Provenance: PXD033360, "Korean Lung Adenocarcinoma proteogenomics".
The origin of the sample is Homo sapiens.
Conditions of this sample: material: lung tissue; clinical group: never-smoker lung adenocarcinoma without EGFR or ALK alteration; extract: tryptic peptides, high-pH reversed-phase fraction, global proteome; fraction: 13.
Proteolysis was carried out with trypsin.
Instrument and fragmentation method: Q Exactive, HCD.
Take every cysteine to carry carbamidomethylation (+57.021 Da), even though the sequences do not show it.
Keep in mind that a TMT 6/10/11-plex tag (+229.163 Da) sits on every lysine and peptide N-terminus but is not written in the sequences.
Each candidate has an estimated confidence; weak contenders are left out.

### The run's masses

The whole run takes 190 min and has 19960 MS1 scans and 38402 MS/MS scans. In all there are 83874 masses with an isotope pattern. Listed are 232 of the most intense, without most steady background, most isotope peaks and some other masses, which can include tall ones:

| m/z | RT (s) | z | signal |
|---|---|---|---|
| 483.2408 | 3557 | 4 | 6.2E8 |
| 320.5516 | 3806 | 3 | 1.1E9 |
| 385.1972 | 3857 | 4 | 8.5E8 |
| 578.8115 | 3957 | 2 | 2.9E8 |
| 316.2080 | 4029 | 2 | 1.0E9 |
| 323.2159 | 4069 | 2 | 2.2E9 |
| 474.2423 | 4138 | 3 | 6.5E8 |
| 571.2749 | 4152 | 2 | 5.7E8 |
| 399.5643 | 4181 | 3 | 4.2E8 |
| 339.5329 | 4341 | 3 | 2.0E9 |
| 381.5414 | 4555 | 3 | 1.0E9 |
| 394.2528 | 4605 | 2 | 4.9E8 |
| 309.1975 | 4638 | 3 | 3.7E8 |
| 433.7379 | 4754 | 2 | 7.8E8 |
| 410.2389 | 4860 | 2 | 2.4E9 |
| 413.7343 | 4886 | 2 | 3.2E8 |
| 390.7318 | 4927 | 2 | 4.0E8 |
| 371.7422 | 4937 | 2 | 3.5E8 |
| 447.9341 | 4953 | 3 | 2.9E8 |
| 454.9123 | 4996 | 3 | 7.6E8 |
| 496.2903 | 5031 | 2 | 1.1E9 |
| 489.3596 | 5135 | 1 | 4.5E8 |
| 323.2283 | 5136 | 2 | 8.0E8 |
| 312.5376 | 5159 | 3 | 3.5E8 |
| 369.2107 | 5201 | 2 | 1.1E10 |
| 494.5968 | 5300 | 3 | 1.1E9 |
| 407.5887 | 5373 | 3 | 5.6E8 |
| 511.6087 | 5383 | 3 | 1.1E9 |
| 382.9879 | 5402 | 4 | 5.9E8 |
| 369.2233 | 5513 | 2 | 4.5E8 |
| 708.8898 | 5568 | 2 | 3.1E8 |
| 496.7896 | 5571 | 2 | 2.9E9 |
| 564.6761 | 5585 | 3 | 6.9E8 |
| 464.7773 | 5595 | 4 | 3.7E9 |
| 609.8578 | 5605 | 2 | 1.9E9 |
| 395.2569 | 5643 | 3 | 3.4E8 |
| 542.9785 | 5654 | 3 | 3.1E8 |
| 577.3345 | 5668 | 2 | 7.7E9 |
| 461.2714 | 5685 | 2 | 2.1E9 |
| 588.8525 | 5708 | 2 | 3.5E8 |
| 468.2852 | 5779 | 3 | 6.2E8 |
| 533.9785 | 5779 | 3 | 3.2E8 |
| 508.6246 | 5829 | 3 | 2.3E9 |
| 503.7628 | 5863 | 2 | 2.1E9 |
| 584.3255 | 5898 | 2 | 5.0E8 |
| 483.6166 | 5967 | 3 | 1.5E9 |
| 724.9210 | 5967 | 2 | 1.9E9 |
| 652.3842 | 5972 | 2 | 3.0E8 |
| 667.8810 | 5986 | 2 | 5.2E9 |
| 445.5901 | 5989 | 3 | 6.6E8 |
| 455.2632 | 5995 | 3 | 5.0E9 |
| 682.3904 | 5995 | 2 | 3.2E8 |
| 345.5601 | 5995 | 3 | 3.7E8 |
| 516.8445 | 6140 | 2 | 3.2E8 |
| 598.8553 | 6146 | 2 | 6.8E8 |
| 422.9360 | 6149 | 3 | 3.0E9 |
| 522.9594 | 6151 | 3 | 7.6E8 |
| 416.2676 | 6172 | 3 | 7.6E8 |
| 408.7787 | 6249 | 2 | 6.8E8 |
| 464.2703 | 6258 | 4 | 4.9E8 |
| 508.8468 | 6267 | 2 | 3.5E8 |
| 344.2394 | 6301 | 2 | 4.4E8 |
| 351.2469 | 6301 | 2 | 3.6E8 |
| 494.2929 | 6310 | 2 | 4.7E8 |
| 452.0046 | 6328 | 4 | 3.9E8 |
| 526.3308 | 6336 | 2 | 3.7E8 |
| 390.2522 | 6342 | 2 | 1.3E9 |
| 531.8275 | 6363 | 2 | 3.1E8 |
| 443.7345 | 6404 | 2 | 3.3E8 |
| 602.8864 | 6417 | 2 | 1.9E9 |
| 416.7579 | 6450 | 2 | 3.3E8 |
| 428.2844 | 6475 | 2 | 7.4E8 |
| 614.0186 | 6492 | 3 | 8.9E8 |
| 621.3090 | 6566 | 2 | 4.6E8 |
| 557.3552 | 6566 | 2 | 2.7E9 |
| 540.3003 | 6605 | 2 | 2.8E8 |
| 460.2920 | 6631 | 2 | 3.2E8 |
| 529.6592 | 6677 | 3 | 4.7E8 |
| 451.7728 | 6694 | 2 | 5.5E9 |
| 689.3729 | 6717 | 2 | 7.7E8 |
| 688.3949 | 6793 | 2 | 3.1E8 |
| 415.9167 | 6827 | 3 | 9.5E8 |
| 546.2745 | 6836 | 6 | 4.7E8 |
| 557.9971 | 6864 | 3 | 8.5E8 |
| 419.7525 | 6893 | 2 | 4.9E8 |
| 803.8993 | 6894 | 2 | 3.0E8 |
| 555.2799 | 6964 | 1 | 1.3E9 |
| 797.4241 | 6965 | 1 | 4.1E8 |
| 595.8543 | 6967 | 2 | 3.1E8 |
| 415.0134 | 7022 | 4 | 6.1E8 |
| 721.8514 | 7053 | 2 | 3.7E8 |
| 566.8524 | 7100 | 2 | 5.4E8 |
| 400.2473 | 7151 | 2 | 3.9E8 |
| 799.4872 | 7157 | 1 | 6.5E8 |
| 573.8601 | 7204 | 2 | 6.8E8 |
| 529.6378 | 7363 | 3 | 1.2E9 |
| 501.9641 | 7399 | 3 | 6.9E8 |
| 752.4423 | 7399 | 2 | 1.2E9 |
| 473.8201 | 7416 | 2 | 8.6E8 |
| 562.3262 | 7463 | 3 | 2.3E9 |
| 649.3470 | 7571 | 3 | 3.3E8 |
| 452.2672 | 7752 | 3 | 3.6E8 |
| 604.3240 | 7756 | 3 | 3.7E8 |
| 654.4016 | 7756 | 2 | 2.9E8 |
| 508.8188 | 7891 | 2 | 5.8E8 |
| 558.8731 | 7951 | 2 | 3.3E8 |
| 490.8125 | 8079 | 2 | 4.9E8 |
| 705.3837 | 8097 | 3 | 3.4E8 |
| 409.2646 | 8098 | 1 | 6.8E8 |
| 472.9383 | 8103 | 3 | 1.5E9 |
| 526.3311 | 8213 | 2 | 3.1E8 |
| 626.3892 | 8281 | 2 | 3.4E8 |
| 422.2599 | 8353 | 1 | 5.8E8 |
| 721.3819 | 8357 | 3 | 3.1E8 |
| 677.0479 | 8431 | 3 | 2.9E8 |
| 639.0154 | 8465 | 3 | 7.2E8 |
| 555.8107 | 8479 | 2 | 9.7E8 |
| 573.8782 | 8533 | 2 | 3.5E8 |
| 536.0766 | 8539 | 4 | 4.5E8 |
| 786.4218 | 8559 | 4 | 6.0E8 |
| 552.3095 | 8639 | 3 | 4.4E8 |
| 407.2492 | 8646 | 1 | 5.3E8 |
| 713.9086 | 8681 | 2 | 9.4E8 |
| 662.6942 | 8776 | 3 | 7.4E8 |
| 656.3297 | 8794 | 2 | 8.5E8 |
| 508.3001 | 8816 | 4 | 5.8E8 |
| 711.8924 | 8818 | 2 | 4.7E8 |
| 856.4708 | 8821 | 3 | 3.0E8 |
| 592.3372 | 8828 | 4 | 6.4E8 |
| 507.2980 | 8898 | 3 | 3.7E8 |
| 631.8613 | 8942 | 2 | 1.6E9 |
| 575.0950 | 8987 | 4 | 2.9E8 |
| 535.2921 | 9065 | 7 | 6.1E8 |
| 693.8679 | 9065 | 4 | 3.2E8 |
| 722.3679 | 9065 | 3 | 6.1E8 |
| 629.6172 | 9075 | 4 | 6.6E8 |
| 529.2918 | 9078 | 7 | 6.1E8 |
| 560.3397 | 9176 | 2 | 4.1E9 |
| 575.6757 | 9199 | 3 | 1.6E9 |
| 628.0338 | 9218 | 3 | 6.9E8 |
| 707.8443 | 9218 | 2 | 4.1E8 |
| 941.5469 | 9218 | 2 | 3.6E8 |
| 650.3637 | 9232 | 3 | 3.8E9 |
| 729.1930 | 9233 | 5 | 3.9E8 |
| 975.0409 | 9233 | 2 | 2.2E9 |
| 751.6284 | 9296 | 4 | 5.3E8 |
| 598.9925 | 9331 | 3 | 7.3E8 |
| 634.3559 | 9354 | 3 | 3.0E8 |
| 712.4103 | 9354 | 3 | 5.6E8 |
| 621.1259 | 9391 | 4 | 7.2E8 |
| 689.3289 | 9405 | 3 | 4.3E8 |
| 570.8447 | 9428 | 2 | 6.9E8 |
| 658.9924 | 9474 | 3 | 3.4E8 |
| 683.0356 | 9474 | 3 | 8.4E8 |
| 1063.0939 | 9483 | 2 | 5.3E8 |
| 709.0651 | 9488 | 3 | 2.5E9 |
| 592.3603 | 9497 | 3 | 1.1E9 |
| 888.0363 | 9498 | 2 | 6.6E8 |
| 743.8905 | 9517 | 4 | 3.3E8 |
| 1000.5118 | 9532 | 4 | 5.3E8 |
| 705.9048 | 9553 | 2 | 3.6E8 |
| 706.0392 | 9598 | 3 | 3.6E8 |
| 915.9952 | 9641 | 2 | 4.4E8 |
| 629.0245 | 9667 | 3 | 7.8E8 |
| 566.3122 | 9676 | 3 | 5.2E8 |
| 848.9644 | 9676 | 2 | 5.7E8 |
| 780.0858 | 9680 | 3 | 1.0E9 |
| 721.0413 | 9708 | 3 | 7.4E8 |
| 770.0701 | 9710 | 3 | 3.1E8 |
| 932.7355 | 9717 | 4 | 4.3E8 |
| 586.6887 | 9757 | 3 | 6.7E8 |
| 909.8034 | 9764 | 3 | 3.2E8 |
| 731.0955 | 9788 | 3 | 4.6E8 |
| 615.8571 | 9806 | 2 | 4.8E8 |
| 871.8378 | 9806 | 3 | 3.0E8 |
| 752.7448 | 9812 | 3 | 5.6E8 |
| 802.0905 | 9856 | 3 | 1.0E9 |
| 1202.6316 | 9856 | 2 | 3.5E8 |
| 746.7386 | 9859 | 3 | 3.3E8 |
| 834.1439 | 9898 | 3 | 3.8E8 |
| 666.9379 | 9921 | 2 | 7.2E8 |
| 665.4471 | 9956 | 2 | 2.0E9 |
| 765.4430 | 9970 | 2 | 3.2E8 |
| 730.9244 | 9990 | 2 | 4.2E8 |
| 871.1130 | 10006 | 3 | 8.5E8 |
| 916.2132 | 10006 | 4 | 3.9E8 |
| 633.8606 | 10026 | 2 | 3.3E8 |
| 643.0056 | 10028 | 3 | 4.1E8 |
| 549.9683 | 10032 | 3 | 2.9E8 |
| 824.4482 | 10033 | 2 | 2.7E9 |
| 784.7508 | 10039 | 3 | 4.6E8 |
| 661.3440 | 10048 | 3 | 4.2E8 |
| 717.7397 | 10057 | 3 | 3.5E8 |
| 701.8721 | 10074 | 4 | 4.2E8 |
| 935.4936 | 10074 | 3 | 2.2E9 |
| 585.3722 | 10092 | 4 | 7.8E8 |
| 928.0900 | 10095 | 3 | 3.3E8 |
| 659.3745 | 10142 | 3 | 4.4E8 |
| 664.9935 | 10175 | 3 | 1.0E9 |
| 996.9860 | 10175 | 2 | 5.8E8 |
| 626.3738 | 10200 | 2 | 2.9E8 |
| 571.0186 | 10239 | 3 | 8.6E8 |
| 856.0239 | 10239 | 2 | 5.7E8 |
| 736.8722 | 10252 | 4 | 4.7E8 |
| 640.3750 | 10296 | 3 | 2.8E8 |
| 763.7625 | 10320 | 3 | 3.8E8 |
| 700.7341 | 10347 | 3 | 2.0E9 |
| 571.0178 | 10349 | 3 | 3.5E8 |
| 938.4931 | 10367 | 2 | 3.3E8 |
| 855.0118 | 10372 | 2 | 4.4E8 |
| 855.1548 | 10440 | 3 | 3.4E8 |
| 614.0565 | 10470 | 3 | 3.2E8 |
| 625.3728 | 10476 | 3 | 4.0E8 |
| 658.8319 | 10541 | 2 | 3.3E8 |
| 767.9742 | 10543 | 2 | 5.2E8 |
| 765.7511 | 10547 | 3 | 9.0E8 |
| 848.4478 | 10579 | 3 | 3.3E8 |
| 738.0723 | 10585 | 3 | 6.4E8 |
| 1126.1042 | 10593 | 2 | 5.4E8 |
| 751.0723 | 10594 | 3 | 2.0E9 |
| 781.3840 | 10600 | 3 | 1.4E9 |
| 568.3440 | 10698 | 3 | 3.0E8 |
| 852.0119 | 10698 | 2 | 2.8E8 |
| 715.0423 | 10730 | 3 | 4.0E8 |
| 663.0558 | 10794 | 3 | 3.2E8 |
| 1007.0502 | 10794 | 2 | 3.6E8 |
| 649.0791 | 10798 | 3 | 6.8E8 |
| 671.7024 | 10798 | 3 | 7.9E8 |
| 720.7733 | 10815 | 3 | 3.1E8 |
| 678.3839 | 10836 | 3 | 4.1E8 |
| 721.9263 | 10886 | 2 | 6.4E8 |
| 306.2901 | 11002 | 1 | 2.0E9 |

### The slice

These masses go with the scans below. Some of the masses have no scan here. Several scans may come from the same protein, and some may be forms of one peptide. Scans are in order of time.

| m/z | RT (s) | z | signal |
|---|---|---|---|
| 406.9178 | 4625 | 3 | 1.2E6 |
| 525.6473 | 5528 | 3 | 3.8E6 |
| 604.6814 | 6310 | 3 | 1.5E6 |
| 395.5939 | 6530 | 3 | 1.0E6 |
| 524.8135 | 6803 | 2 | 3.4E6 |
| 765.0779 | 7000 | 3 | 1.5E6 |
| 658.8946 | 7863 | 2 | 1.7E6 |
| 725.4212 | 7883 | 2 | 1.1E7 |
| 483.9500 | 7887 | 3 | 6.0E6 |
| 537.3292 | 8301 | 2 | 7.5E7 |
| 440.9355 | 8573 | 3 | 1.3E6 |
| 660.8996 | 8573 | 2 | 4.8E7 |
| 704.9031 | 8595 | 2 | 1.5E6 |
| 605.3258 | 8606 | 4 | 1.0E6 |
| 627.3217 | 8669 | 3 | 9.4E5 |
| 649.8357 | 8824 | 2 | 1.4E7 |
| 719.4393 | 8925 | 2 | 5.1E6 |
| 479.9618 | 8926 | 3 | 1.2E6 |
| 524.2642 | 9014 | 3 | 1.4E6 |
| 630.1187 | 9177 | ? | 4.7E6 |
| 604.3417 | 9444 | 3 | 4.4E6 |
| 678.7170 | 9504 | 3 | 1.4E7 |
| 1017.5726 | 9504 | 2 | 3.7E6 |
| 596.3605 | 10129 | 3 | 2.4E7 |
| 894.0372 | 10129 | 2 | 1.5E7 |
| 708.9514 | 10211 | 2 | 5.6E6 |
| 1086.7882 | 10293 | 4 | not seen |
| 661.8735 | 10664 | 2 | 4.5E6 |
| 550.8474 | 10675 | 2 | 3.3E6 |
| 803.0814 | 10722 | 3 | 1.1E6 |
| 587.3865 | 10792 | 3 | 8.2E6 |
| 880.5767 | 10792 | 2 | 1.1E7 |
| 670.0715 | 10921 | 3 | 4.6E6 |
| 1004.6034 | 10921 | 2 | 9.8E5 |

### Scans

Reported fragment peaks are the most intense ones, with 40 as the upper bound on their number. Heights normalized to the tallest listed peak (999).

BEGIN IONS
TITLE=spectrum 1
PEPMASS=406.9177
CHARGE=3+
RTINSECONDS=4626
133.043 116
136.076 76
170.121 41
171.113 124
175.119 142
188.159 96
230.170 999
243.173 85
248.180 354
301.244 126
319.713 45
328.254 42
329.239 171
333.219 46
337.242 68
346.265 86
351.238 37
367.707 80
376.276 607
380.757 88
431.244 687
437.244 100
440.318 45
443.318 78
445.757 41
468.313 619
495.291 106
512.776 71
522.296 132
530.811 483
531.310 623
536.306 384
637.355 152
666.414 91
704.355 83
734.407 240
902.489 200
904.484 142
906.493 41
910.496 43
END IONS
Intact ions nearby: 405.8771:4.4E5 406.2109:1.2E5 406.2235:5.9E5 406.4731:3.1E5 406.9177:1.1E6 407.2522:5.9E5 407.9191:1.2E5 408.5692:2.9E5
Peptide call: none found

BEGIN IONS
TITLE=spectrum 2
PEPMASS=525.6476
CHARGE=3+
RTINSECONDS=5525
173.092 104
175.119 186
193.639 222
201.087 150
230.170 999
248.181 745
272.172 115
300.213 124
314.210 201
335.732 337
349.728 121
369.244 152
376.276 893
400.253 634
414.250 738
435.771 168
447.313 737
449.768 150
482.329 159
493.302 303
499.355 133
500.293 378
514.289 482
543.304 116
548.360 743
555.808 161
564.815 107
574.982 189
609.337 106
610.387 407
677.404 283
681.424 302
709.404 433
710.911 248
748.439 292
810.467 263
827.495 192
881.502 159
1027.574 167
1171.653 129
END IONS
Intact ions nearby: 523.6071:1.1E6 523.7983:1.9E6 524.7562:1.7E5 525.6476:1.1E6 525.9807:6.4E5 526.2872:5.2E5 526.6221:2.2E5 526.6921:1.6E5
Peptide call: RLQAEAETAK, 0.99
Protein: Sterile alpha motif domain-containing protein 12 (SAMD12, Q8N8I0)
Ion assignments:
376.276: y1 +K
447.313: y2 +A
548.360: y3 +T
677.404: y4 +E
748.439: y5 +A
193.639: b1++ +R
499.355: b2 +L
314.210: b3++ +Q
349.728: b4++ +A
827.495: b5 +E
414.250: b5++
449.768: b6++ +A
1027.574: b7 +E
514.289: b7++
564.815: b8++ +T
1171.653: y9-H2O
482.329: b2-NH3
610.387: b3-NH3
681.424: b4-NH3
810.467: b5-NH3
881.502: b6-NH3
555.808: b8-H2O++
173.092: int. TA
201.087: int. AE
230.170: whole tag

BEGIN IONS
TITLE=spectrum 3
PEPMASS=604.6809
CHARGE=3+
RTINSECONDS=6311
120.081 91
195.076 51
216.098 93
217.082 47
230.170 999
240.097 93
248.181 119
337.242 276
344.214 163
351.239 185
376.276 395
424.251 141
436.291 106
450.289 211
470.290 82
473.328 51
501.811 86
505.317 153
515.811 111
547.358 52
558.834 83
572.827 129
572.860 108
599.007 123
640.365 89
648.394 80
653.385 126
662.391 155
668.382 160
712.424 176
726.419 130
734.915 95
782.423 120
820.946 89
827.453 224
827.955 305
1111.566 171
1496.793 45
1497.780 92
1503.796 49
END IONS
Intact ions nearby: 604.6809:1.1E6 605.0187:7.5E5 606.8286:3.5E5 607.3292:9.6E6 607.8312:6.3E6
Peptide call: NKPTMNYEK, 0.99
Protein: GA-binding protein alpha chain (GABPA, Q06546)
Ion assignments:
376.276: y1 +K
505.317: y2 +E
668.382: y3 +Y
782.423: y4 +N
1111.566: y7 +PTM
734.915: y8++ +K
344.214: b1 +N
351.239: b2++ +K
450.289: b4++ +PT
515.811: b5++ +M
572.827: b6++ +N
599.007: prec-NH3+++
230.170: whole tag

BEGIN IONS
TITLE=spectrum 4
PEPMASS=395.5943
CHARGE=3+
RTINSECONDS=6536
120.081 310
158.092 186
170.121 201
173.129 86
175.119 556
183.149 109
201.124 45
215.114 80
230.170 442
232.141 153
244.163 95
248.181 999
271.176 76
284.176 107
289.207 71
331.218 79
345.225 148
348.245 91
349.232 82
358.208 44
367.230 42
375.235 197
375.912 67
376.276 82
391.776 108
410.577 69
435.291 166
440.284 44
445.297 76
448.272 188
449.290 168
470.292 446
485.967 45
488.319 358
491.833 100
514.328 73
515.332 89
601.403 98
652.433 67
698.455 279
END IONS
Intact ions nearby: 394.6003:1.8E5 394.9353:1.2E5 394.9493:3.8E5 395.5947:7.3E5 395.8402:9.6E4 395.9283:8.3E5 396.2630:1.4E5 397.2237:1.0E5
Peptide call: TRPLLSIR, 0.99
Protein: Polycomb group RING finger protein 2 (PCGF2, P35227)
Ion assignments:
175.119: y1 +R
375.235: y3 +SI
488.319: y4 +L
601.403: y5 +L
698.455: y6 +P
331.218: b1 +T
244.163: b2++ +R
349.232: b4++ +PL
449.290: b6++ +LS
158.092: y1-NH3
271.176: y2-NH3
358.208: y3-NH3
470.292: b2-NH3
284.176: b3-NH3++
440.284: b6-H2O++
173.129: int. LS-CO
201.124: int. LS
230.170: whole tag

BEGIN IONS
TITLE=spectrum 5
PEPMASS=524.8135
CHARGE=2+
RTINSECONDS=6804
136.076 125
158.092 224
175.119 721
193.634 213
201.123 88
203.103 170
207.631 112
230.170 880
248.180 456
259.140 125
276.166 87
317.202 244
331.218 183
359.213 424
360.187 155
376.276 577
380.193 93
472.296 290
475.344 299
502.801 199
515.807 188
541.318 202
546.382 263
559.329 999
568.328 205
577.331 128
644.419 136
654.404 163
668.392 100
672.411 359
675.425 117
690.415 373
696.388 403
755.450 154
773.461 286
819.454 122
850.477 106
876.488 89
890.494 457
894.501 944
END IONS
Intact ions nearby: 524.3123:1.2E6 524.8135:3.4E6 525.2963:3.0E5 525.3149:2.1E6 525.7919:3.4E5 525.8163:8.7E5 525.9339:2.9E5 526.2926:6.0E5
Peptide call: ELSITTR, 0.99
Protein: Acylglycerol kinase, mitochondrial (AGK, Q53H12)
Ion assignments:
175.119: y1 +R
276.166: y2 +T
577.331: y5 +SIT
690.415: y6 +L
359.213: b1 +E
472.296: b2 +L
559.329: b3 +S
672.411: b4 +I
773.461: b5 +T
158.092: y1-NH3
259.140: y2-NH3
360.187: y3-NH3
541.318: b3-H2O
654.404: b4-H2O
755.450: b5-H2O
331.218: a1
644.419: a4
515.807: prec-H2O++
201.123: int. LS
203.103: int. TT
230.170: whole tag

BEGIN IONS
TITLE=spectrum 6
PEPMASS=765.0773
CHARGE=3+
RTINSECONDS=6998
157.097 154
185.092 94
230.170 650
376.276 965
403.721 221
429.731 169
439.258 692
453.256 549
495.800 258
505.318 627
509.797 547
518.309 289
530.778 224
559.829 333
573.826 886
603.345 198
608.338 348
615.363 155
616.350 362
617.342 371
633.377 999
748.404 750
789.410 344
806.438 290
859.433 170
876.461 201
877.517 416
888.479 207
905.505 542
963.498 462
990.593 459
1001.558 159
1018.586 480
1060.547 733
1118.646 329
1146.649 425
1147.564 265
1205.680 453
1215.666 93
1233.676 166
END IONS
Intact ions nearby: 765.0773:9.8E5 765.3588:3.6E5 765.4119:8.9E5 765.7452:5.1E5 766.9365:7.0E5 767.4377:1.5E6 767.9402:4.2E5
Peptide call: RFSEGVLQSPSQDQEK, 0.99
Protein: 182 kDa tankyrase-1-binding protein (TNKS1BP1, Q9C0C2)
Ion assignments:
376.276: y1 +K
505.318: y2 +E
633.377: y3 +Q
748.404: y4 +D
876.461: y5 +Q
963.498: y6 +S
1060.547: y7 +P
530.778: y7++
806.438: b5
403.721: b5++
905.505: b6 +V
453.256: b6++
1018.586: b7 +L
509.797: b7++
1146.649: b8 +Q
573.826: b8++
1233.676: b9 +S
617.342: b9++
615.363: y3-H2O
616.350: y3-NH3
859.433: y5-NH3
429.731: y5-H2O++
603.345: b3-NH3
789.410: b5-NH3
888.479: b6-NH3
1001.558: b7-NH3
1215.666: b9-H2O
608.338: b9-H2O++
990.593: a7
1118.646: a8
1205.680: a9
157.097: int. GV
185.092: int. SP
230.170: whole tag

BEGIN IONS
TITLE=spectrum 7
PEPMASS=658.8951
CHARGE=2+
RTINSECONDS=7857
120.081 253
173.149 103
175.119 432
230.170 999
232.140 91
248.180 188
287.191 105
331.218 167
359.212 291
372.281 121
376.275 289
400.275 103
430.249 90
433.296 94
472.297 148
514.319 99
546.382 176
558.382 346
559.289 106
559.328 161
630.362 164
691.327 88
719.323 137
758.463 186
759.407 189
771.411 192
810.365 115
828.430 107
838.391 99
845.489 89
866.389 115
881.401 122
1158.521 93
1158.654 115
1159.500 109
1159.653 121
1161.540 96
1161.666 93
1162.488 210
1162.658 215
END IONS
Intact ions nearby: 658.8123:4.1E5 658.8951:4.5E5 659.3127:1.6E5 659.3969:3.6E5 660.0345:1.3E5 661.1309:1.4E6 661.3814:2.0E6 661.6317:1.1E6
Peptide call: ELSPDLGK, 0.99
Protein: E3 ISG15--protein ligase HERC5 (HERC5, Q9UII4)
Ion assignments:
376.275: y1 +K
433.296: y2 +G
546.382: y3 +L
758.463: y5 +PD
845.489: y6 +S
359.212: b1 +E
472.297: b2 +L
559.328: b3 +S
771.411: b5 +PD
331.218: a1
230.170: whole tag

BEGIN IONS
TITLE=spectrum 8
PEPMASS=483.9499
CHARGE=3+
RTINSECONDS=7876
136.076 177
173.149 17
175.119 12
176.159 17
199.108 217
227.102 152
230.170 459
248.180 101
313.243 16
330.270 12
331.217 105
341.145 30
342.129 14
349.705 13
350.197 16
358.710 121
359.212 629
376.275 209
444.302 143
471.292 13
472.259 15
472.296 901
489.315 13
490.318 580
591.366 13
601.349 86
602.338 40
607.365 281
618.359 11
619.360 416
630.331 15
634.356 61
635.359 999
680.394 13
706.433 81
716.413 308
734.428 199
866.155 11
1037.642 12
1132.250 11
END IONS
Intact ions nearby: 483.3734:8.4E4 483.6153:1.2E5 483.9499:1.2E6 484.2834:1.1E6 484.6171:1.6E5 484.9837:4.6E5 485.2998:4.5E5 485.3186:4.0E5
Peptide call: ELYVPENK, 0.99
Protein: Bifunctional 3'-phosphoadenosine 5'-phosphosulfate synthase 1 (PAPSS1, O43252)
Ion assignments:
376.275: y1 +K
490.318: y2 +N
619.360: y3 +E
716.413: y4 +P
358.710: y4++
359.212: b1 +E
472.296: b2 +L
635.359: b3 +Y
734.428: b4 +V
601.349: y3-H2O
602.338: y3-NH3
349.705: y4-H2O++
350.197: y4-NH3++
331.217: a1
444.302: a2
607.365: a3
706.433: a4
199.108: int. PE-CO
227.102: int. PE
341.145: int. PEN
136.076: immonium Y
230.170: whole tag

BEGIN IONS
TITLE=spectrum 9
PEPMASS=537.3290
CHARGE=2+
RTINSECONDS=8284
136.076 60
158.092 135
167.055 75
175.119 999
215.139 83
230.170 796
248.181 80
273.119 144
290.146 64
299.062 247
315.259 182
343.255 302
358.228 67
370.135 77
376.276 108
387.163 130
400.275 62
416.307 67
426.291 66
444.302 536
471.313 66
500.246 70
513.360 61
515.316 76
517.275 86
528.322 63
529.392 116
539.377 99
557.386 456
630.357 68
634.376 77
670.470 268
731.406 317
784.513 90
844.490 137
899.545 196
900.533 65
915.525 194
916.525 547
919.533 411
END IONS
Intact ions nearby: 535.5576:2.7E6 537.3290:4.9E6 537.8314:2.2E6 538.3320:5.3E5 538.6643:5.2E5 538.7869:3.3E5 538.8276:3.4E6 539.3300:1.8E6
Peptide call: LTILNDR, 0.99
Protein: Nck-associated protein 1 (NCKAP1, Q9Y2A7) (or a close relative)
Ion assignments:
175.119: y1 +R
290.146: y2 +D
517.275: y4 +LN
630.357: y5 +I
731.406: y6 +T
343.255: b1 +L
444.302: b2 +T
557.386: b3 +I
670.470: b4 +L
784.513: b5 +N
899.545: b6 +D
158.092: y1-NH3
273.119: y2-NH3
387.163: y3-NH3
500.246: y4-NH3
426.291: b2-H2O
539.377: b3-H2O
315.259: a1
416.307: a2
529.392: a3
528.322: prec-H2O++
215.139: int. TI
230.170: whole tag

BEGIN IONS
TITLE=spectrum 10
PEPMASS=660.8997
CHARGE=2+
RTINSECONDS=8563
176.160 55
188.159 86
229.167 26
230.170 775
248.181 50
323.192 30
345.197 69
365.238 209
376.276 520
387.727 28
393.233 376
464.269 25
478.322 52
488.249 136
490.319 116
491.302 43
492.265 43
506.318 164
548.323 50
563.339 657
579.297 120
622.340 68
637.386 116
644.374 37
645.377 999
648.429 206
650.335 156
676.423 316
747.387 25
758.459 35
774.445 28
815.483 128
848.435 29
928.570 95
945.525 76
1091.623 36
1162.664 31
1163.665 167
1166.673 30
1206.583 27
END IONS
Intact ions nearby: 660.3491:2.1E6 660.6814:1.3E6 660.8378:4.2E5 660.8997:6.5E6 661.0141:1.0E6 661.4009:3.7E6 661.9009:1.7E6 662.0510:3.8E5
Peptide call: YLGIPGDK, 0.99
Protein: Thioredoxin reductase 1, cytoplasmic (TXNRD1, Q16881)
Ion assignments:
376.276: y1 +K
491.302: y2 +D
548.323: y3 +G
645.377: y4 +P
323.192: y4++
758.459: y5 +I
815.483: y6 +G
928.570: y7 +L
393.233: b1 +Y
506.318: b2 +L
563.339: b3 +G
676.423: b4 +I
945.525: b7 +PGD
365.238: a1
478.322: a2
648.429: a4
230.170: whole tag

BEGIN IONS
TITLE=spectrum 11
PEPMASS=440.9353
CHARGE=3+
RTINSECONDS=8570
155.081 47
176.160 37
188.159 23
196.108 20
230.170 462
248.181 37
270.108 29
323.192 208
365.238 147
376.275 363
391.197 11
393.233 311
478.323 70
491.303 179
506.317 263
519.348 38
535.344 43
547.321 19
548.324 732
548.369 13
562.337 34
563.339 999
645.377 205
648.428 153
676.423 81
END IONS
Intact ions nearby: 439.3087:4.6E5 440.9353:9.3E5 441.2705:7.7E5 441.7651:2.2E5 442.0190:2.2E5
The same neutral mass as scan 10, at another charge and at about the same time. The peaks in common include scan 10's b2, b3, b4, y1, y2, y3, y4 and y4++.
Peptide call: YLGIPGDK, 0.99
Protein: Thioredoxin reductase 1, cytoplasmic (TXNRD1, Q16881)
Ion assignments:
376.275: y1 +K
491.303: y2 +D
548.324: y3 +G
645.377: y4 +P
323.192: y4++
393.233: b1 +Y
506.317: b2 +L
563.339: b3 +G
676.423: b4 +I
365.238: a1
478.323: a2
535.344: a3
648.428: a4
155.081: int. PG
270.108: int. PGD
230.170: whole tag

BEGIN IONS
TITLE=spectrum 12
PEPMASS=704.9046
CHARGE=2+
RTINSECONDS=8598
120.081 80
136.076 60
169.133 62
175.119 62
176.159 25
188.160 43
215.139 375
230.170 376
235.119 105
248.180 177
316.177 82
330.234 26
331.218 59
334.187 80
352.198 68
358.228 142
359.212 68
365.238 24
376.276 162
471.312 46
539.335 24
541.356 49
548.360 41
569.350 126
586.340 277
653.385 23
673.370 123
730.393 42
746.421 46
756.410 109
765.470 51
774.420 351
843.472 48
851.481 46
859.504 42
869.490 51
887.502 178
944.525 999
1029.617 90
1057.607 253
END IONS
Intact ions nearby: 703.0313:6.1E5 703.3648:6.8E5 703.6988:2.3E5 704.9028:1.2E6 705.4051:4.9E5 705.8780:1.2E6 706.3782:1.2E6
Peptide call: QLDSTIGIHPV, 0.99
Protein: Thioredoxin reductase 1, cytoplasmic (TXNRD1, Q16881)
Ion assignments:
215.139: y2 +PV
352.198: y3 +H
358.228: b1 +Q
471.312: b2 +L
586.340: b3 +D
673.370: b4 +S
774.420: b5 +T
887.502: b6 +I
944.525: b7 +G
1057.607: b8 +I
334.187: y3-H2O
756.410: b5-H2O
869.490: b6-H2O
330.234: a1
746.421: a5
859.504: a6
1029.617: a8
235.119: int. HP
230.170: whole tag

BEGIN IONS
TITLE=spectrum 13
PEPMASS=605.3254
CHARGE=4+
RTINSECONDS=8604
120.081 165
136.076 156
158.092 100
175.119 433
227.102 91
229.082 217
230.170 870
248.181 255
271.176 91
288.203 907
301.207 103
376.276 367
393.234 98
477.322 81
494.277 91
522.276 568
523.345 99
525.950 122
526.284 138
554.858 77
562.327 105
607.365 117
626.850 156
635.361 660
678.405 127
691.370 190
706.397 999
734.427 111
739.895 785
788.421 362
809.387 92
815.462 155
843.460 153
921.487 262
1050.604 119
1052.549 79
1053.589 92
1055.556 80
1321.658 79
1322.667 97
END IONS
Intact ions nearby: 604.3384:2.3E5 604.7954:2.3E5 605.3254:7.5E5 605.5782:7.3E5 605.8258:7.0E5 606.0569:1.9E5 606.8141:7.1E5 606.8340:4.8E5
Peptide call: YELAHPPEEWKYELR, 0.99
Protein: Focal adhesion kinase 1 (PTK2, Q05397)
Ion assignments:
175.119: y1 +R
288.203: y2 +L
562.327: y6++
626.850: y7++ +E
691.370: y8++ +E
739.895: y9++ +P
788.421: y10++ +P
525.950: y10+++
393.234: b1 +Y
522.276: b2 +E
635.361: b3 +L
706.397: b4 +A
843.460: b5 +H
158.092: y1-NH3
271.176: y2-NH3
494.277: a2
607.365: a3
678.405: a4
815.462: a5
227.102: int. PE
136.076: immonium Y
230.170: whole tag
526.284: y10+++ isotope

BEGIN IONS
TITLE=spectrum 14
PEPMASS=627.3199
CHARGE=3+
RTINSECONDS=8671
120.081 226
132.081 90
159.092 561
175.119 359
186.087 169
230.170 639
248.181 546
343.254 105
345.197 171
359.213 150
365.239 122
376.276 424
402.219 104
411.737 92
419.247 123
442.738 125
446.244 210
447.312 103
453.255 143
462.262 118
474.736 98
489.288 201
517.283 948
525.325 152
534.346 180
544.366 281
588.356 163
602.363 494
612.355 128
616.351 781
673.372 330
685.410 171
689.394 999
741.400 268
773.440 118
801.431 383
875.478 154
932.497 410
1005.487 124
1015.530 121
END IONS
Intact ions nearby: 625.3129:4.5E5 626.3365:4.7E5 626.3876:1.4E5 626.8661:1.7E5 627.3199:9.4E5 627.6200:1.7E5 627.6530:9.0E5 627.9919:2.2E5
Peptide call: ESAVGQM(ox)GWSGGLSLR, 0.99
Protein: 182 kDa tankyrase-1-binding protein (TNKS1BP1, Q9C0C2)
Ion assignments:
175.119: y1 +R
602.363: y6
689.394: y7 +S
345.197: y7++
875.478: y8 +W
932.497: y9 +G
359.213: b1 +E
446.244: b2 +S
517.283: b3 +A
616.351: b4 +V
673.372: b5 +G
801.431: b6 +Q
1005.487: b8 +M(ox)G
1015.530: y10-CH4SO
489.288: a3
588.356: a4
773.440: a6
186.087: int. GQ
159.092: immonium W
230.170: whole tag

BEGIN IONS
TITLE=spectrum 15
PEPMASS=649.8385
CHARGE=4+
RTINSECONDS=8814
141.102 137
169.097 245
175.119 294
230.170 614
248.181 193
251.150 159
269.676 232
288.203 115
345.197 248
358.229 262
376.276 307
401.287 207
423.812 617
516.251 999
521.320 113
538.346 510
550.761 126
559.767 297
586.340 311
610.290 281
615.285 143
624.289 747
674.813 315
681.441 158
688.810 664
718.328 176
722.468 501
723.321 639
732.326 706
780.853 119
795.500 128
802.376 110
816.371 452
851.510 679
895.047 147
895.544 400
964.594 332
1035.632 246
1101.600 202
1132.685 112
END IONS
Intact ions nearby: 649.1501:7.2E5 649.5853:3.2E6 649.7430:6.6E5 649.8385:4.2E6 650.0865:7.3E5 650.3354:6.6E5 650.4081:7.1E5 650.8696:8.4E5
Peptide call: DERGSAADSEESPAIEAIHLLR as its M+1 isotope, 0.99
Protein: Delta-aminolevulinic acid dehydratase (ALAD, P13716)
Ion assignments:
175.119: y1 +R
288.203: y2 +L
401.287: y3 +L
538.346: y4 +H
269.676: y4++
722.468: y6 +AI
851.510: y7 +E
964.594: y8 +I
1035.632: y9 +A
1132.685: y10 +P
345.197: b1 +D
516.251: b8++
559.767: b9++ +S
624.289: b10++ +E
688.810: b11++ +E
732.326: b12++ +S
780.853: b13++ +P
816.371: b14++ +A
521.320: y4-NH3
550.761: b9-H2O++
615.285: b10-H2O++
723.321: b12-H2O++
141.102: int. PA-CO
169.097: int. PA
251.150: int. IH
230.170: whole tag

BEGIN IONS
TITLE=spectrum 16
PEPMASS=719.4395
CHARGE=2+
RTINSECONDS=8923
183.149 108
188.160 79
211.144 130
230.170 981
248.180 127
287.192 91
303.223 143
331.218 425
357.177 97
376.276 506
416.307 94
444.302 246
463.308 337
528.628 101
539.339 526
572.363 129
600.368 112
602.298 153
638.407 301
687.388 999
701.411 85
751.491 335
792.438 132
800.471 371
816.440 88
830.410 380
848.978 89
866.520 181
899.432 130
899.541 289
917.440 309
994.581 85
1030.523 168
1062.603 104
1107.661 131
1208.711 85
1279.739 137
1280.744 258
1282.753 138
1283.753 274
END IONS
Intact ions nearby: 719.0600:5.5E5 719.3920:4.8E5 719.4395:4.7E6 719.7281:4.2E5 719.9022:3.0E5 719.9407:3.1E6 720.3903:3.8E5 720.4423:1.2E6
Peptide call: TLQDIVYK, 0.99
Protein: Polycomb group RING finger protein 2 (PCGF2, P35227) (or a close relative)
Ion assignments:
376.276: y1 +K
539.339: y2 +Y
638.407: y3 +V
751.491: y4 +I
866.520: y5 +D
994.581: y6 +Q
1107.661: y7 +L
331.218: b1 +T
444.302: b2 +L
572.363: b3 +Q
687.388: b4 +D
800.471: b5 +I
899.541: b6 +V
1062.603: b7 +Y
303.223: a1
416.307: a2
357.177: int. LQD
230.170: whole tag

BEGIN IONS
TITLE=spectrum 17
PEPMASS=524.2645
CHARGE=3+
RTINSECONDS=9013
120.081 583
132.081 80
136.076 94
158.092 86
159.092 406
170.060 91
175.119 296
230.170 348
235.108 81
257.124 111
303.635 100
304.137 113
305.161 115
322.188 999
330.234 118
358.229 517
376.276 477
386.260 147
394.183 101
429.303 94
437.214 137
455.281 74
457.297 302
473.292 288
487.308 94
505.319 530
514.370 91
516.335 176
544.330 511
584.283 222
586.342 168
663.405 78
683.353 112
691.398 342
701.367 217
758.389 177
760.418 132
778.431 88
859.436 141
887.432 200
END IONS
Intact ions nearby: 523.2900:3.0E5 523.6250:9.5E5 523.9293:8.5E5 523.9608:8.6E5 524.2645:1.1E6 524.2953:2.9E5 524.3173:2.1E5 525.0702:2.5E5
Peptide call: QVEDGEVFDFR as its M+1 isotope, 0.99
Protein: Nck-associated protein 1 (NCKAP1, Q9Y2A7)
Ion assignments:
175.119: y1 +R
322.188: y2 +F
437.214: y3 +D
584.283: y4 +F
683.353: y5 +V
358.229: b1 +Q
457.297: b2 +V
586.342: b3 +E
701.367: b4 +D
758.389: b5 +G
887.432: b6 +E
158.092: y1-NH3
305.161: y2-NH3
330.234: a1
429.303: a2
859.436: a6
120.081: immonium F
230.170: whole tag

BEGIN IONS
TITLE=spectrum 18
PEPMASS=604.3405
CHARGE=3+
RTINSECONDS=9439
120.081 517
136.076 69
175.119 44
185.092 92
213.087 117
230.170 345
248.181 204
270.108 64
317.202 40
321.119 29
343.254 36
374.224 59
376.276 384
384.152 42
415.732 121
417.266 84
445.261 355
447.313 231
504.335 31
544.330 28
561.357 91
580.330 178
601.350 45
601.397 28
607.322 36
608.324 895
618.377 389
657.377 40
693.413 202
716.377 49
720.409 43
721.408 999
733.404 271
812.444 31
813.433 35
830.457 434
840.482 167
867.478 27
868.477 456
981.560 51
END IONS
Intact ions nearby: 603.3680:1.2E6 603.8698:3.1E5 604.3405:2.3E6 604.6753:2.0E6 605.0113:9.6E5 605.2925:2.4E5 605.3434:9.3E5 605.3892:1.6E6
Peptide call: SGAYLFLPDGNAK, 0.99
Protein: Alpha-mannosidase 2 (MAN2A1, Q16706)
Ion assignments:
376.276: y1 +K
447.313: y2 +A
561.357: y3 +N
618.377: y4 +G
733.404: y5 +D
830.457: y6 +P
415.732: y6++
317.202: b1 +S
374.224: b2 +G
445.261: b3 +A
608.324: b4 +Y
721.408: b5 +L
868.477: b6 +F
981.560: b7 +L
544.330: y3-NH3
601.350: y4-NH3
716.377: y5-NH3
812.444: y6-H2O
813.433: y6-NH3
417.266: a3
580.330: a4
693.413: a5
840.482: a6
185.092: int. PD-CO
213.087: int. PD
270.108: int. PDG
384.152: int. PDGN
120.081: immonium F
136.076: immonium Y
230.170: whole tag

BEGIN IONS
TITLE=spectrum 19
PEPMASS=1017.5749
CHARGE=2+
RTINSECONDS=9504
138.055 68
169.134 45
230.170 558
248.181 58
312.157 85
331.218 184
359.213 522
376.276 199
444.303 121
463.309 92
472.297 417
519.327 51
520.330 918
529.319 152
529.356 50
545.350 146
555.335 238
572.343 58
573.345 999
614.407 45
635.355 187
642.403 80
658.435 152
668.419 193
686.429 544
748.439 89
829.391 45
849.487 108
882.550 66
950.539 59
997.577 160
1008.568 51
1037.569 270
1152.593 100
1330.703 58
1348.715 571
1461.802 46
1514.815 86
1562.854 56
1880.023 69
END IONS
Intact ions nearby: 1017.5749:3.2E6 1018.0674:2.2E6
Peptide call: ELTLPVDSTTLDGSK, 0.99
Protein: Dyslexia-associated protein KIAA0319-like protein (KIAA0319L, Q8IZA0)
Ion assignments:
376.276: y1 +K
463.309: y2 +S
520.330: y3 +G
635.355: y4 +D
748.439: y5 +L
849.487: y6 +T
950.539: y7 +T
1037.569: y8 +S
1152.593: y9 +D
1348.715: y11 +PV
1461.802: y12 +L
1562.854: y13 +T
359.213: b1 +E
472.297: b2 +L
573.345: b3 +T
686.429: b4 +L
882.550: b6 +PV
997.577: b7 +D
1514.815: b12
1330.703: y11-H2O
555.335: b3-H2O
668.419: b4-H2O
331.218: a1
444.303: a2
545.350: a3
658.435: a4
1008.568: prec-H2O++
312.157: int. PVD
230.170: whole tag

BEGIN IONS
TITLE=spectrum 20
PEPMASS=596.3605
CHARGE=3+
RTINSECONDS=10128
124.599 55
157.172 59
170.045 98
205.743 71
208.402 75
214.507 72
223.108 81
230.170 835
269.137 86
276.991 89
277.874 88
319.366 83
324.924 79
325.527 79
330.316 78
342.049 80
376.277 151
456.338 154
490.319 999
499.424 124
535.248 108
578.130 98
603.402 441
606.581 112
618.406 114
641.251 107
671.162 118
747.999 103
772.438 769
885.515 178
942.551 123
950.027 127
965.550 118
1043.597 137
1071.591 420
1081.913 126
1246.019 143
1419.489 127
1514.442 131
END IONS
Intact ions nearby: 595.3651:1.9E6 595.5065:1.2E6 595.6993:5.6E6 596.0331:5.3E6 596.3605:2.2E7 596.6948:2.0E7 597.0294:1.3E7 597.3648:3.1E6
Peptide call: LLNSDLGELINK, 0.99
Protein: Focal adhesion kinase 1 (PTK2, Q05397)
Ion assignments:
376.277: y1 +K
490.319: y2 +N
603.402: y3 +I
456.338: b2 +LL
772.438: b5 +NSD
885.515: b6 +L
942.551: b7 +G
1071.591: b8 +E
1043.597: a8
230.170: whole tag

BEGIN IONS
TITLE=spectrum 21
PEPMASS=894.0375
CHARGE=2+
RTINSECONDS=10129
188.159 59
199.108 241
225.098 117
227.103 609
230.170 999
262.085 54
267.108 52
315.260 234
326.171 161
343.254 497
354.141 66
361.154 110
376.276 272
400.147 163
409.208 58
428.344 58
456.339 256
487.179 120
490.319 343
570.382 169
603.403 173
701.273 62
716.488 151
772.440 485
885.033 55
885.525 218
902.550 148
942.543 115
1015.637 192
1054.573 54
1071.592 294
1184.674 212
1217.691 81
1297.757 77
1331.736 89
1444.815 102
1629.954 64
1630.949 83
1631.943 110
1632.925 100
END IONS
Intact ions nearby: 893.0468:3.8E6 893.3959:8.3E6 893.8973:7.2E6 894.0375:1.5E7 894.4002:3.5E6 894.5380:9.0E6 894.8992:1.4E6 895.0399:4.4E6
Same neutral mass as scan 20, in a different charge state and at about the same time. The peaks in common include scan 20's b2, b5, b6, b7, b8, y1, y2 and y3.
Peptide call: LLNSDLGELINK, 0.99
Protein: Focal adhesion kinase 1 (PTK2, Q05397)
Ion assignments:
376.276: y1 +K
490.319: y2 +N
603.403: y3 +I
716.488: y4 +L
902.550: y6 +GE
1015.637: y7 +L
1217.691: y9 +SD
1331.736: y10 +N
1444.815: y11 +L
343.254: b1 +L
456.339: b2 +L
570.382: b3 +N
772.440: b5 +SD
885.525: b6 +L
942.543: b7 +G
1071.592: b8 +E
1184.674: b9 +L
1297.757: b10 +I
315.260: a1
428.344: a2
885.033: prec-H2O++
230.170: whole tag

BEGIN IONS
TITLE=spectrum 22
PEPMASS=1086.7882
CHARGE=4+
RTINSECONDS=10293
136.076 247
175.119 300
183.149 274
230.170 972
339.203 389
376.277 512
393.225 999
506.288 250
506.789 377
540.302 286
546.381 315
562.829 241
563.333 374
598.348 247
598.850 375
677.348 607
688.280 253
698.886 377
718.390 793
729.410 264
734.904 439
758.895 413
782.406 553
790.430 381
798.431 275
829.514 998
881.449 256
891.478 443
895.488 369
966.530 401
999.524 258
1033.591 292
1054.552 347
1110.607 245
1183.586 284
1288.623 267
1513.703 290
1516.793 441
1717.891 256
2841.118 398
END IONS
Peptide call: QGFDITYESNEWDTEPLQVFVVPHSHNDPGWLK as its M+1 isotope, 0.55 or QGFDITYESNEWDTEPLQ(deam)VFVVPHSHNDPGWLK, 0.30 or QGFDITYESN(deam)EWDTEPLQVFVVPHSHNDPGWLK, 0.05
The 1 Da shift has two readings: isotope or deamidation.
Protein: Alpha-mannosidase 2 (MAN2A1, Q16706)
Ion assignments, assuming the first:
376.277: y1 +K
829.514: y5
1516.793: y11
758.895: y11++
677.348: b4
790.430: b5 +I
891.478: b6 +T
1054.552: b7 +Y
1183.586: b8 +E
1513.703: b11 +SNE
339.203: int. PLQ
688.280: int. PHSHND
136.076: immonium Y
230.170: whole tag

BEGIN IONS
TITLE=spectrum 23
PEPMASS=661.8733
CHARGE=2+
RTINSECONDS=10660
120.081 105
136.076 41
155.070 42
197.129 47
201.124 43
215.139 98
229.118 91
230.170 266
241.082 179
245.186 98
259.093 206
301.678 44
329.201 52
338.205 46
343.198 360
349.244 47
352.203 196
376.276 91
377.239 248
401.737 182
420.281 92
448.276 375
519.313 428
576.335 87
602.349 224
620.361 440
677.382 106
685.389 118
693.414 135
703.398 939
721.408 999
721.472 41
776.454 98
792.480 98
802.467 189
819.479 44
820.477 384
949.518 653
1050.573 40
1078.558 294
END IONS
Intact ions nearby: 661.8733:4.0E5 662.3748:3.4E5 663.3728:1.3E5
Peptide call: FAATTVEEIL, 0.99
Protein: 182 kDa tankyrase-1-binding protein (TNKS1BP1, Q9C0C2)
Ion assignments:
245.186: y2 +IL
377.239: b1 +F
448.276: b2 +A
519.313: b3 +A
620.361: b4 +T
721.408: b5 +T
820.477: b6 +V
949.518: b7 +E
1078.558: b8 +E
802.467: b6-H2O
349.244: a1
420.281: a2
693.414: a5
792.480: a6
1050.573: a8
201.124: int. TV
229.118: int. VE
241.082: int. EE-H2O
259.093: int. EE
120.081: immonium F
230.170: whole tag

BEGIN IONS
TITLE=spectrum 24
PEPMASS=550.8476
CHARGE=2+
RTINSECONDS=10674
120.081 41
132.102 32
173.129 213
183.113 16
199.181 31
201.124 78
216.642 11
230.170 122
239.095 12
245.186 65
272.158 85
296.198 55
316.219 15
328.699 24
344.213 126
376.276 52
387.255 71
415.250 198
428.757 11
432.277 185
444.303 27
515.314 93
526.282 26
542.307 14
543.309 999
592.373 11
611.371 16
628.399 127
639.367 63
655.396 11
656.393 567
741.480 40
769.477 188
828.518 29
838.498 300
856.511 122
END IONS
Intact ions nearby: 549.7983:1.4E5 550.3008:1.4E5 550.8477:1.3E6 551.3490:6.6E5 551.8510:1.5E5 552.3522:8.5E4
Peptide call: NAQLLSLI, 0.99
Protein: Nck-associated protein 1 (NCKAP1, Q9Y2A7)
Ion assignments:
132.102: y1 +I
245.186: y2 +L
344.213: b1 +N
415.250: b2 +A
543.309: b3 +Q
656.393: b4 +L
769.477: b5 +L
856.511: b6 +S
526.282: b3-NH3
639.367: b4-NH3
838.498: b6-H2O
316.219: a1
387.255: a2
515.314: a3
628.399: a4
741.480: a5
828.518: a6
173.129: int. LS-CO
183.113: int. LS-H2O
201.124: int. LS
230.170: whole tag

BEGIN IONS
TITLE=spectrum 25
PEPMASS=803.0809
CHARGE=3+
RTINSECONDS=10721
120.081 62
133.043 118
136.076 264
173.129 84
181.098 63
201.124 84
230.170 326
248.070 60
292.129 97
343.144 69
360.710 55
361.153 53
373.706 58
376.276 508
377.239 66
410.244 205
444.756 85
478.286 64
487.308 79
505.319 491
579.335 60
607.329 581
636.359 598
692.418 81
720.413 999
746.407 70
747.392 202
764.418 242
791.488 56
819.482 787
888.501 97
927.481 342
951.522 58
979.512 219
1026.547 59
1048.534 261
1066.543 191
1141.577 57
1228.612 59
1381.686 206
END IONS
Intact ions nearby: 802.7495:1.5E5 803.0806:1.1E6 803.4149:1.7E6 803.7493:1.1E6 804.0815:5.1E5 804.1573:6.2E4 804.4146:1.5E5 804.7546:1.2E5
Peptide call: FTELVCSLSDVYQMEK, 0.99
Protein: Protein-tyrosine kinase 2-beta (PTK2B, Q14289)
Ion assignments:
376.276: y1 +K
505.319: y2 +E
636.359: y3 +M
764.418: y4 +Q
927.481: y5 +Y
1026.547: y6 +V
1141.577: y7 +D
1228.612: y8 +S
377.239: b1 +F
478.286: b2 +T
607.329: b3 +E
720.413: b4 +L
819.482: b5 +V
979.512: b6 +C
1066.543: b7 +S
1381.686: b10 +LSD
487.308: y2-H2O
746.407: y4-H2O
747.392: y4-NH3
373.706: y4-H2O++
1048.534: b7-H2O
579.335: a3
692.418: a4
791.488: a5
951.522: a6
173.129: int. SL-CO
201.124: int. SL
248.070: int. CS
292.129: int. YQ
343.144: int. CSL-H2O
361.153: int. CSL
120.081: immonium F
133.043: immonium C(cam)
136.076: immonium Y
230.170: whole tag

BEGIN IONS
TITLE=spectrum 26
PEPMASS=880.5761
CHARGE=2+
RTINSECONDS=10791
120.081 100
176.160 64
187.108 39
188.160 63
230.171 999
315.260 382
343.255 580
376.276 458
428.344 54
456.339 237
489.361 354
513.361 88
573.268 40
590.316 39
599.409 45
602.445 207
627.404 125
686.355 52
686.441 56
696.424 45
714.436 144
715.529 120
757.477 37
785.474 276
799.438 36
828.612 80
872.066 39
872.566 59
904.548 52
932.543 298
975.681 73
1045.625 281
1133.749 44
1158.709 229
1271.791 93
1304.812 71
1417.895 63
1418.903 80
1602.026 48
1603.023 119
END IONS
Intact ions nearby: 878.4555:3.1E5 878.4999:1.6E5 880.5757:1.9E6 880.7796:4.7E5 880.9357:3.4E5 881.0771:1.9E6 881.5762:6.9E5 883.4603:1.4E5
Peptide call: IIGNSAFLLILK, 0.99
Protein: Alpha-mannosidase 2 (MAN2A1, Q16706)
Ion assignments:
376.276: y1 +K
489.361: y2 +L
602.445: y3 +I
715.529: y4 +L
828.612: y5 +L
975.681: y6 +F
1133.749: y8 +SA
1304.812: y10 +GN
1417.895: y11 +I
343.255: b1 +I
456.339: b2 +I
513.361: b3 +G
627.404: b4 +N
714.436: b5 +S
785.474: b6 +A
932.543: b7 +F
1045.625: b8 +L
1158.709: b9 +L
1271.791: b10 +I
696.424: b5-H2O
315.260: a1
428.344: a2
599.409: a4
686.441: a5
757.477: a6
904.548: a7
872.066: prec-NH3++
120.081: immonium F
230.171: whole tag
872.566: prec-NH3++ isotope
1418.903: y11 isotope

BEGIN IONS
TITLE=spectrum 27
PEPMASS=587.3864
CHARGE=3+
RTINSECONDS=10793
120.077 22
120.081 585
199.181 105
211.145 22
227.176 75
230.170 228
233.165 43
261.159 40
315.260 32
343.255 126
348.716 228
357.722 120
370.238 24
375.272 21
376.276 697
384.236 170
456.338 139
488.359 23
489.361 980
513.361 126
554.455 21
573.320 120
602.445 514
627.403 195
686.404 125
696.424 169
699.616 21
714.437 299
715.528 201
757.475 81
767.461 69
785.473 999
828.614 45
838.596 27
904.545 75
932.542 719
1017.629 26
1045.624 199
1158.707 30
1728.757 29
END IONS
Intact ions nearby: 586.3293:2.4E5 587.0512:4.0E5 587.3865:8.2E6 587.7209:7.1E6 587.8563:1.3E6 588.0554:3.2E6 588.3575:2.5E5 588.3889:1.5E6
Same neutral mass as scan 26, at another charge and at about the same time. Recurring here: that scan's b7, b8, b9, y1, y2, y3, y4 and y5.
Peptide call: IIGNSAFLLILK, 0.99
Protein: Alpha-mannosidase 2 (MAN2A1, Q16706)
Ion assignments:
376.276: y1 +K
489.361: y2 +L
602.445: y3 +I
715.528: y4 +L
828.614: y5 +L
343.255: b1 +I
456.338: b2 +I
513.361: b3 +G
627.403: b4 +N
714.437: b5 +S
785.473: b6 +A
932.542: b7 +F
1045.624: b8 +L
1158.707: b9 +L
696.424: b5-H2O
767.461: b6-H2O
315.260: a1
757.475: a6
904.545: a7
1017.629: a8
199.181: int. LL-CO
227.176: int. LL
233.165: int. FL-CO
261.159: int. FL
120.081: immonium F
230.170: whole tag

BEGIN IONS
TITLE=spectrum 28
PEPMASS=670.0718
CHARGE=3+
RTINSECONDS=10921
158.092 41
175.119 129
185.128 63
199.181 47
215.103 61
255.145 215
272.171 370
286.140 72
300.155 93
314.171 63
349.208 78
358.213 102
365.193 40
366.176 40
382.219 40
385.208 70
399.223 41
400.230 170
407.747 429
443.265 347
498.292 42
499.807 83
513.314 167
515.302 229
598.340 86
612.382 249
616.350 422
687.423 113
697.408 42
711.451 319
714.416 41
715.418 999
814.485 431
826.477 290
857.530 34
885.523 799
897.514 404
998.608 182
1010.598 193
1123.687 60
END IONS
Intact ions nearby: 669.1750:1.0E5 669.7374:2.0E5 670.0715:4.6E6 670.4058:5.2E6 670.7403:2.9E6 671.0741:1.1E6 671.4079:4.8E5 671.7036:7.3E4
Peptide call: GLDTVVALLADVVLQPR, 0.99
Protein: Mitochondrial-processing peptidase subunit alpha (PMPCA, Q10713)
Ion assignments:
175.119: y1 +R
272.171: y2 +P
400.230: y3 +Q
513.314: y4 +L
612.382: y5 +V
711.451: y6 +V
826.477: y7 +D
897.514: y8 +A
1010.598: y9 +L
1123.687: y10 +L
515.302: b3 +GLD
616.350: b4 +T
715.418: b5 +V
814.485: b6 +V
885.523: b7 +A
998.608: b8 +L
158.092: y1-NH3
255.145: y2-NH3
382.219: y3-H2O
598.340: b4-H2O
697.408: b5-H2O
687.423: a5
857.530: a7
185.128: int. AL
215.103: int. DV
286.140: int. ADV
300.155: int. LAD
314.171: int. DVV
385.208: int. ADVV
399.223: int. LADV

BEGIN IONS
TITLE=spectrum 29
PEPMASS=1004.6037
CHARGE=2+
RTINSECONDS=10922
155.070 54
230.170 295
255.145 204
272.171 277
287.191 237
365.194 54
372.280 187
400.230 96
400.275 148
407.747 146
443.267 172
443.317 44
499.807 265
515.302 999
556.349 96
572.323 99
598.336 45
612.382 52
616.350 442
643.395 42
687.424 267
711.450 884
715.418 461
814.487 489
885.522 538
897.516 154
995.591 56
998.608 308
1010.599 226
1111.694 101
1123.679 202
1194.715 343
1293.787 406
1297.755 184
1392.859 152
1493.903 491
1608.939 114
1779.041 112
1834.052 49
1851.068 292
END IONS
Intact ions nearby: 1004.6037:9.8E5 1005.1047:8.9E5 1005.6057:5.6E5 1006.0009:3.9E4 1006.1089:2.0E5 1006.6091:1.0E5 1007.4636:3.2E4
Same neutral mass as scan 28, in a different charge state and at about the same time. Shared peaks include that scan's b8, y2, y3, y5, y6, y8, y9 and y10.
Peptide call: GLDTVVALLADVVLQPR, 0.99
Protein: Mitochondrial-processing peptidase subunit alpha (PMPCA, Q10713)
Ion assignments:
272.171: y2 +PR
400.230: y3 +Q
612.382: y5 +VL
711.450: y6 +V
897.516: y8 +AD
1010.599: y9 +L
1123.679: y10 +L
1194.715: y11 +A
1293.787: y12 +V
1392.859: y13 +V
1493.903: y14 +T
1608.939: y15 +D
287.191: b1 +G
400.275: b2 +L
515.302: b3 +D
616.350: b4 +T
715.418: b5 +V
814.487: b6 +V
885.522: b7 +A
998.608: b8 +L
1111.694: b9 +L
1297.755: b11 +AD
255.145: y2-NH3
598.336: b4-H2O
372.280: a2
687.424: a5
995.591: prec-H2O++
230.170: whole tag

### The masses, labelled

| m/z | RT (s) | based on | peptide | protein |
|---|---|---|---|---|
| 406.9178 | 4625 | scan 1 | unassigned | - |
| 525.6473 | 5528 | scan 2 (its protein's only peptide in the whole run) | RLQAEAETAK | SAMD12 (rests on one peptide) |
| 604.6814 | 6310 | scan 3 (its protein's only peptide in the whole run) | NKPTMNYEK | GABPA (rests on one peptide) |
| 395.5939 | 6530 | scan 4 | TRPLLSIR | PCGF2 |
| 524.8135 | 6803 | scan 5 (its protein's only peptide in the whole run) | ELSITTR | AGK (rests on one peptide) |
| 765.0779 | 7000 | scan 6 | RFSEGVLQSPSQDQEK | TNKS1BP1 |
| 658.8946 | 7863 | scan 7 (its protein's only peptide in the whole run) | ELSPDLGK | HERC5 (rests on one peptide) |
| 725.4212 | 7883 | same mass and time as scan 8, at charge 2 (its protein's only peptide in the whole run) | ELYVPENK | PAPSS1 (rests on one peptide) |
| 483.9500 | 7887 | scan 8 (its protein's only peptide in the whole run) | ELYVPENK | PAPSS1 (rests on one peptide) |
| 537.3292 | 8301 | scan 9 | LTILNDR | NCKAP1 (or a close relative) |
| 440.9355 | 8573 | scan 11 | YLGIPGDK | TXNRD1 |
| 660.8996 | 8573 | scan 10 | YLGIPGDK | TXNRD1 |
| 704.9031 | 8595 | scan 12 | QLDSTIGIHPV | TXNRD1 |
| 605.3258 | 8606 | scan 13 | YELAHPPEEWKYELR | PTK2 |
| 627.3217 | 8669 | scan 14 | ESAVGQM(ox)GWSGGLSLR | TNKS1BP1 |
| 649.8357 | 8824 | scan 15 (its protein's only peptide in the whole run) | DERGSAADSEESPAIEAIHLLR as its M+1 isotope | ALAD (rests on one peptide) |
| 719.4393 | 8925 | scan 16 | TLQDIVYK | PCGF2 (or a close relative) |
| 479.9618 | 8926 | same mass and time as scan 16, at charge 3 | TLQDIVYK | PCGF2 (or a close relative) |
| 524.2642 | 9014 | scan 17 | QVEDGEVFDFR as its M+1 isotope | NCKAP1 |
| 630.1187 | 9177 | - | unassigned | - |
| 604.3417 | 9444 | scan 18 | SGAYLFLPDGNAK | MAN2A1 |
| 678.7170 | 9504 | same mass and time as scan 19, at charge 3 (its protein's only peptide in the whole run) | ELTLPVDSTTLDGSK | KIAA0319L (rests on one peptide) |
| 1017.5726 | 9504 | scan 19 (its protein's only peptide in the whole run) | ELTLPVDSTTLDGSK | KIAA0319L (rests on one peptide) |
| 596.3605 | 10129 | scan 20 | LLNSDLGELINK | PTK2 |
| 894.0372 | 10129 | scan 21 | LLNSDLGELINK | PTK2 |
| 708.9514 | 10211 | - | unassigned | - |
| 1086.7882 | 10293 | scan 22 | QGFDITYESNEWDTEPLQVFVVPHSHNDPGWLK as its M+1 isotope (uncertain) | MAN2A1 |
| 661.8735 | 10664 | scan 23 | FAATTVEEIL | TNKS1BP1 |
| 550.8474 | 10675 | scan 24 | NAQLLSLI | NCKAP1 |
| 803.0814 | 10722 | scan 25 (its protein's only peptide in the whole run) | FTELVCSLSDVYQMEK | PTK2B (rests on one peptide) |
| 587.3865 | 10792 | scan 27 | IIGNSAFLLILK | MAN2A1 |
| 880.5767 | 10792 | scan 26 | IIGNSAFLLILK | MAN2A1 |
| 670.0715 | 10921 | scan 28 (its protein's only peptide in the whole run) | GLDTVVALLADVVLQPR | PMPCA (rests on one peptide) |
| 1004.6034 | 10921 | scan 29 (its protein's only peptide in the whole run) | GLDTVVALLADVVLQPR | PMPCA (rests on one peptide) |

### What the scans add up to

- Scans 4 and 16: 2 peptides of Polycomb group RING finger protein 2 (PCGF2, P35227). These scans cover residues 63-70 and 74-81 of its 344 residues. 1 of the peptides could also come from a close relative.
- Scans 6, 14 and 23: 3 peptides of 182 kDa tankyrase-1-binding protein (TNKS1BP1, Q9C0C2). These scans cover residues 156-165, 427-442 and 1186-1201 of its 1729 residues.
- Scans 9, 17 and 24: 3 peptides of Nck-associated protein 1 (NCKAP1, Q9Y2A7). These scans cover residues 17-23, 226-233 and 474-484 of its 1128 residues. 1 of the peptides could also come from a close relative.
- Scans 10, 11 and 12: 2 peptides of Thioredoxin reductase 1, cytoplasmic (TXNRD1, Q16881). These scans cover residues 317-324 and 614-624 of its 649 residues.
- Scans 13, 20 and 21: 2 peptides of Focal adhesion kinase 1 (PTK2, Q05397). These scans cover residues 111-125 and 989-1000 of its 1052 residues.
- Scans 18, 22, 26 and 27: 3 peptides of Alpha-mannosidase 2 (MAN2A1, Q16706). These scans cover residues 150-182, 598-609 and 805-817 of its 1144 residues.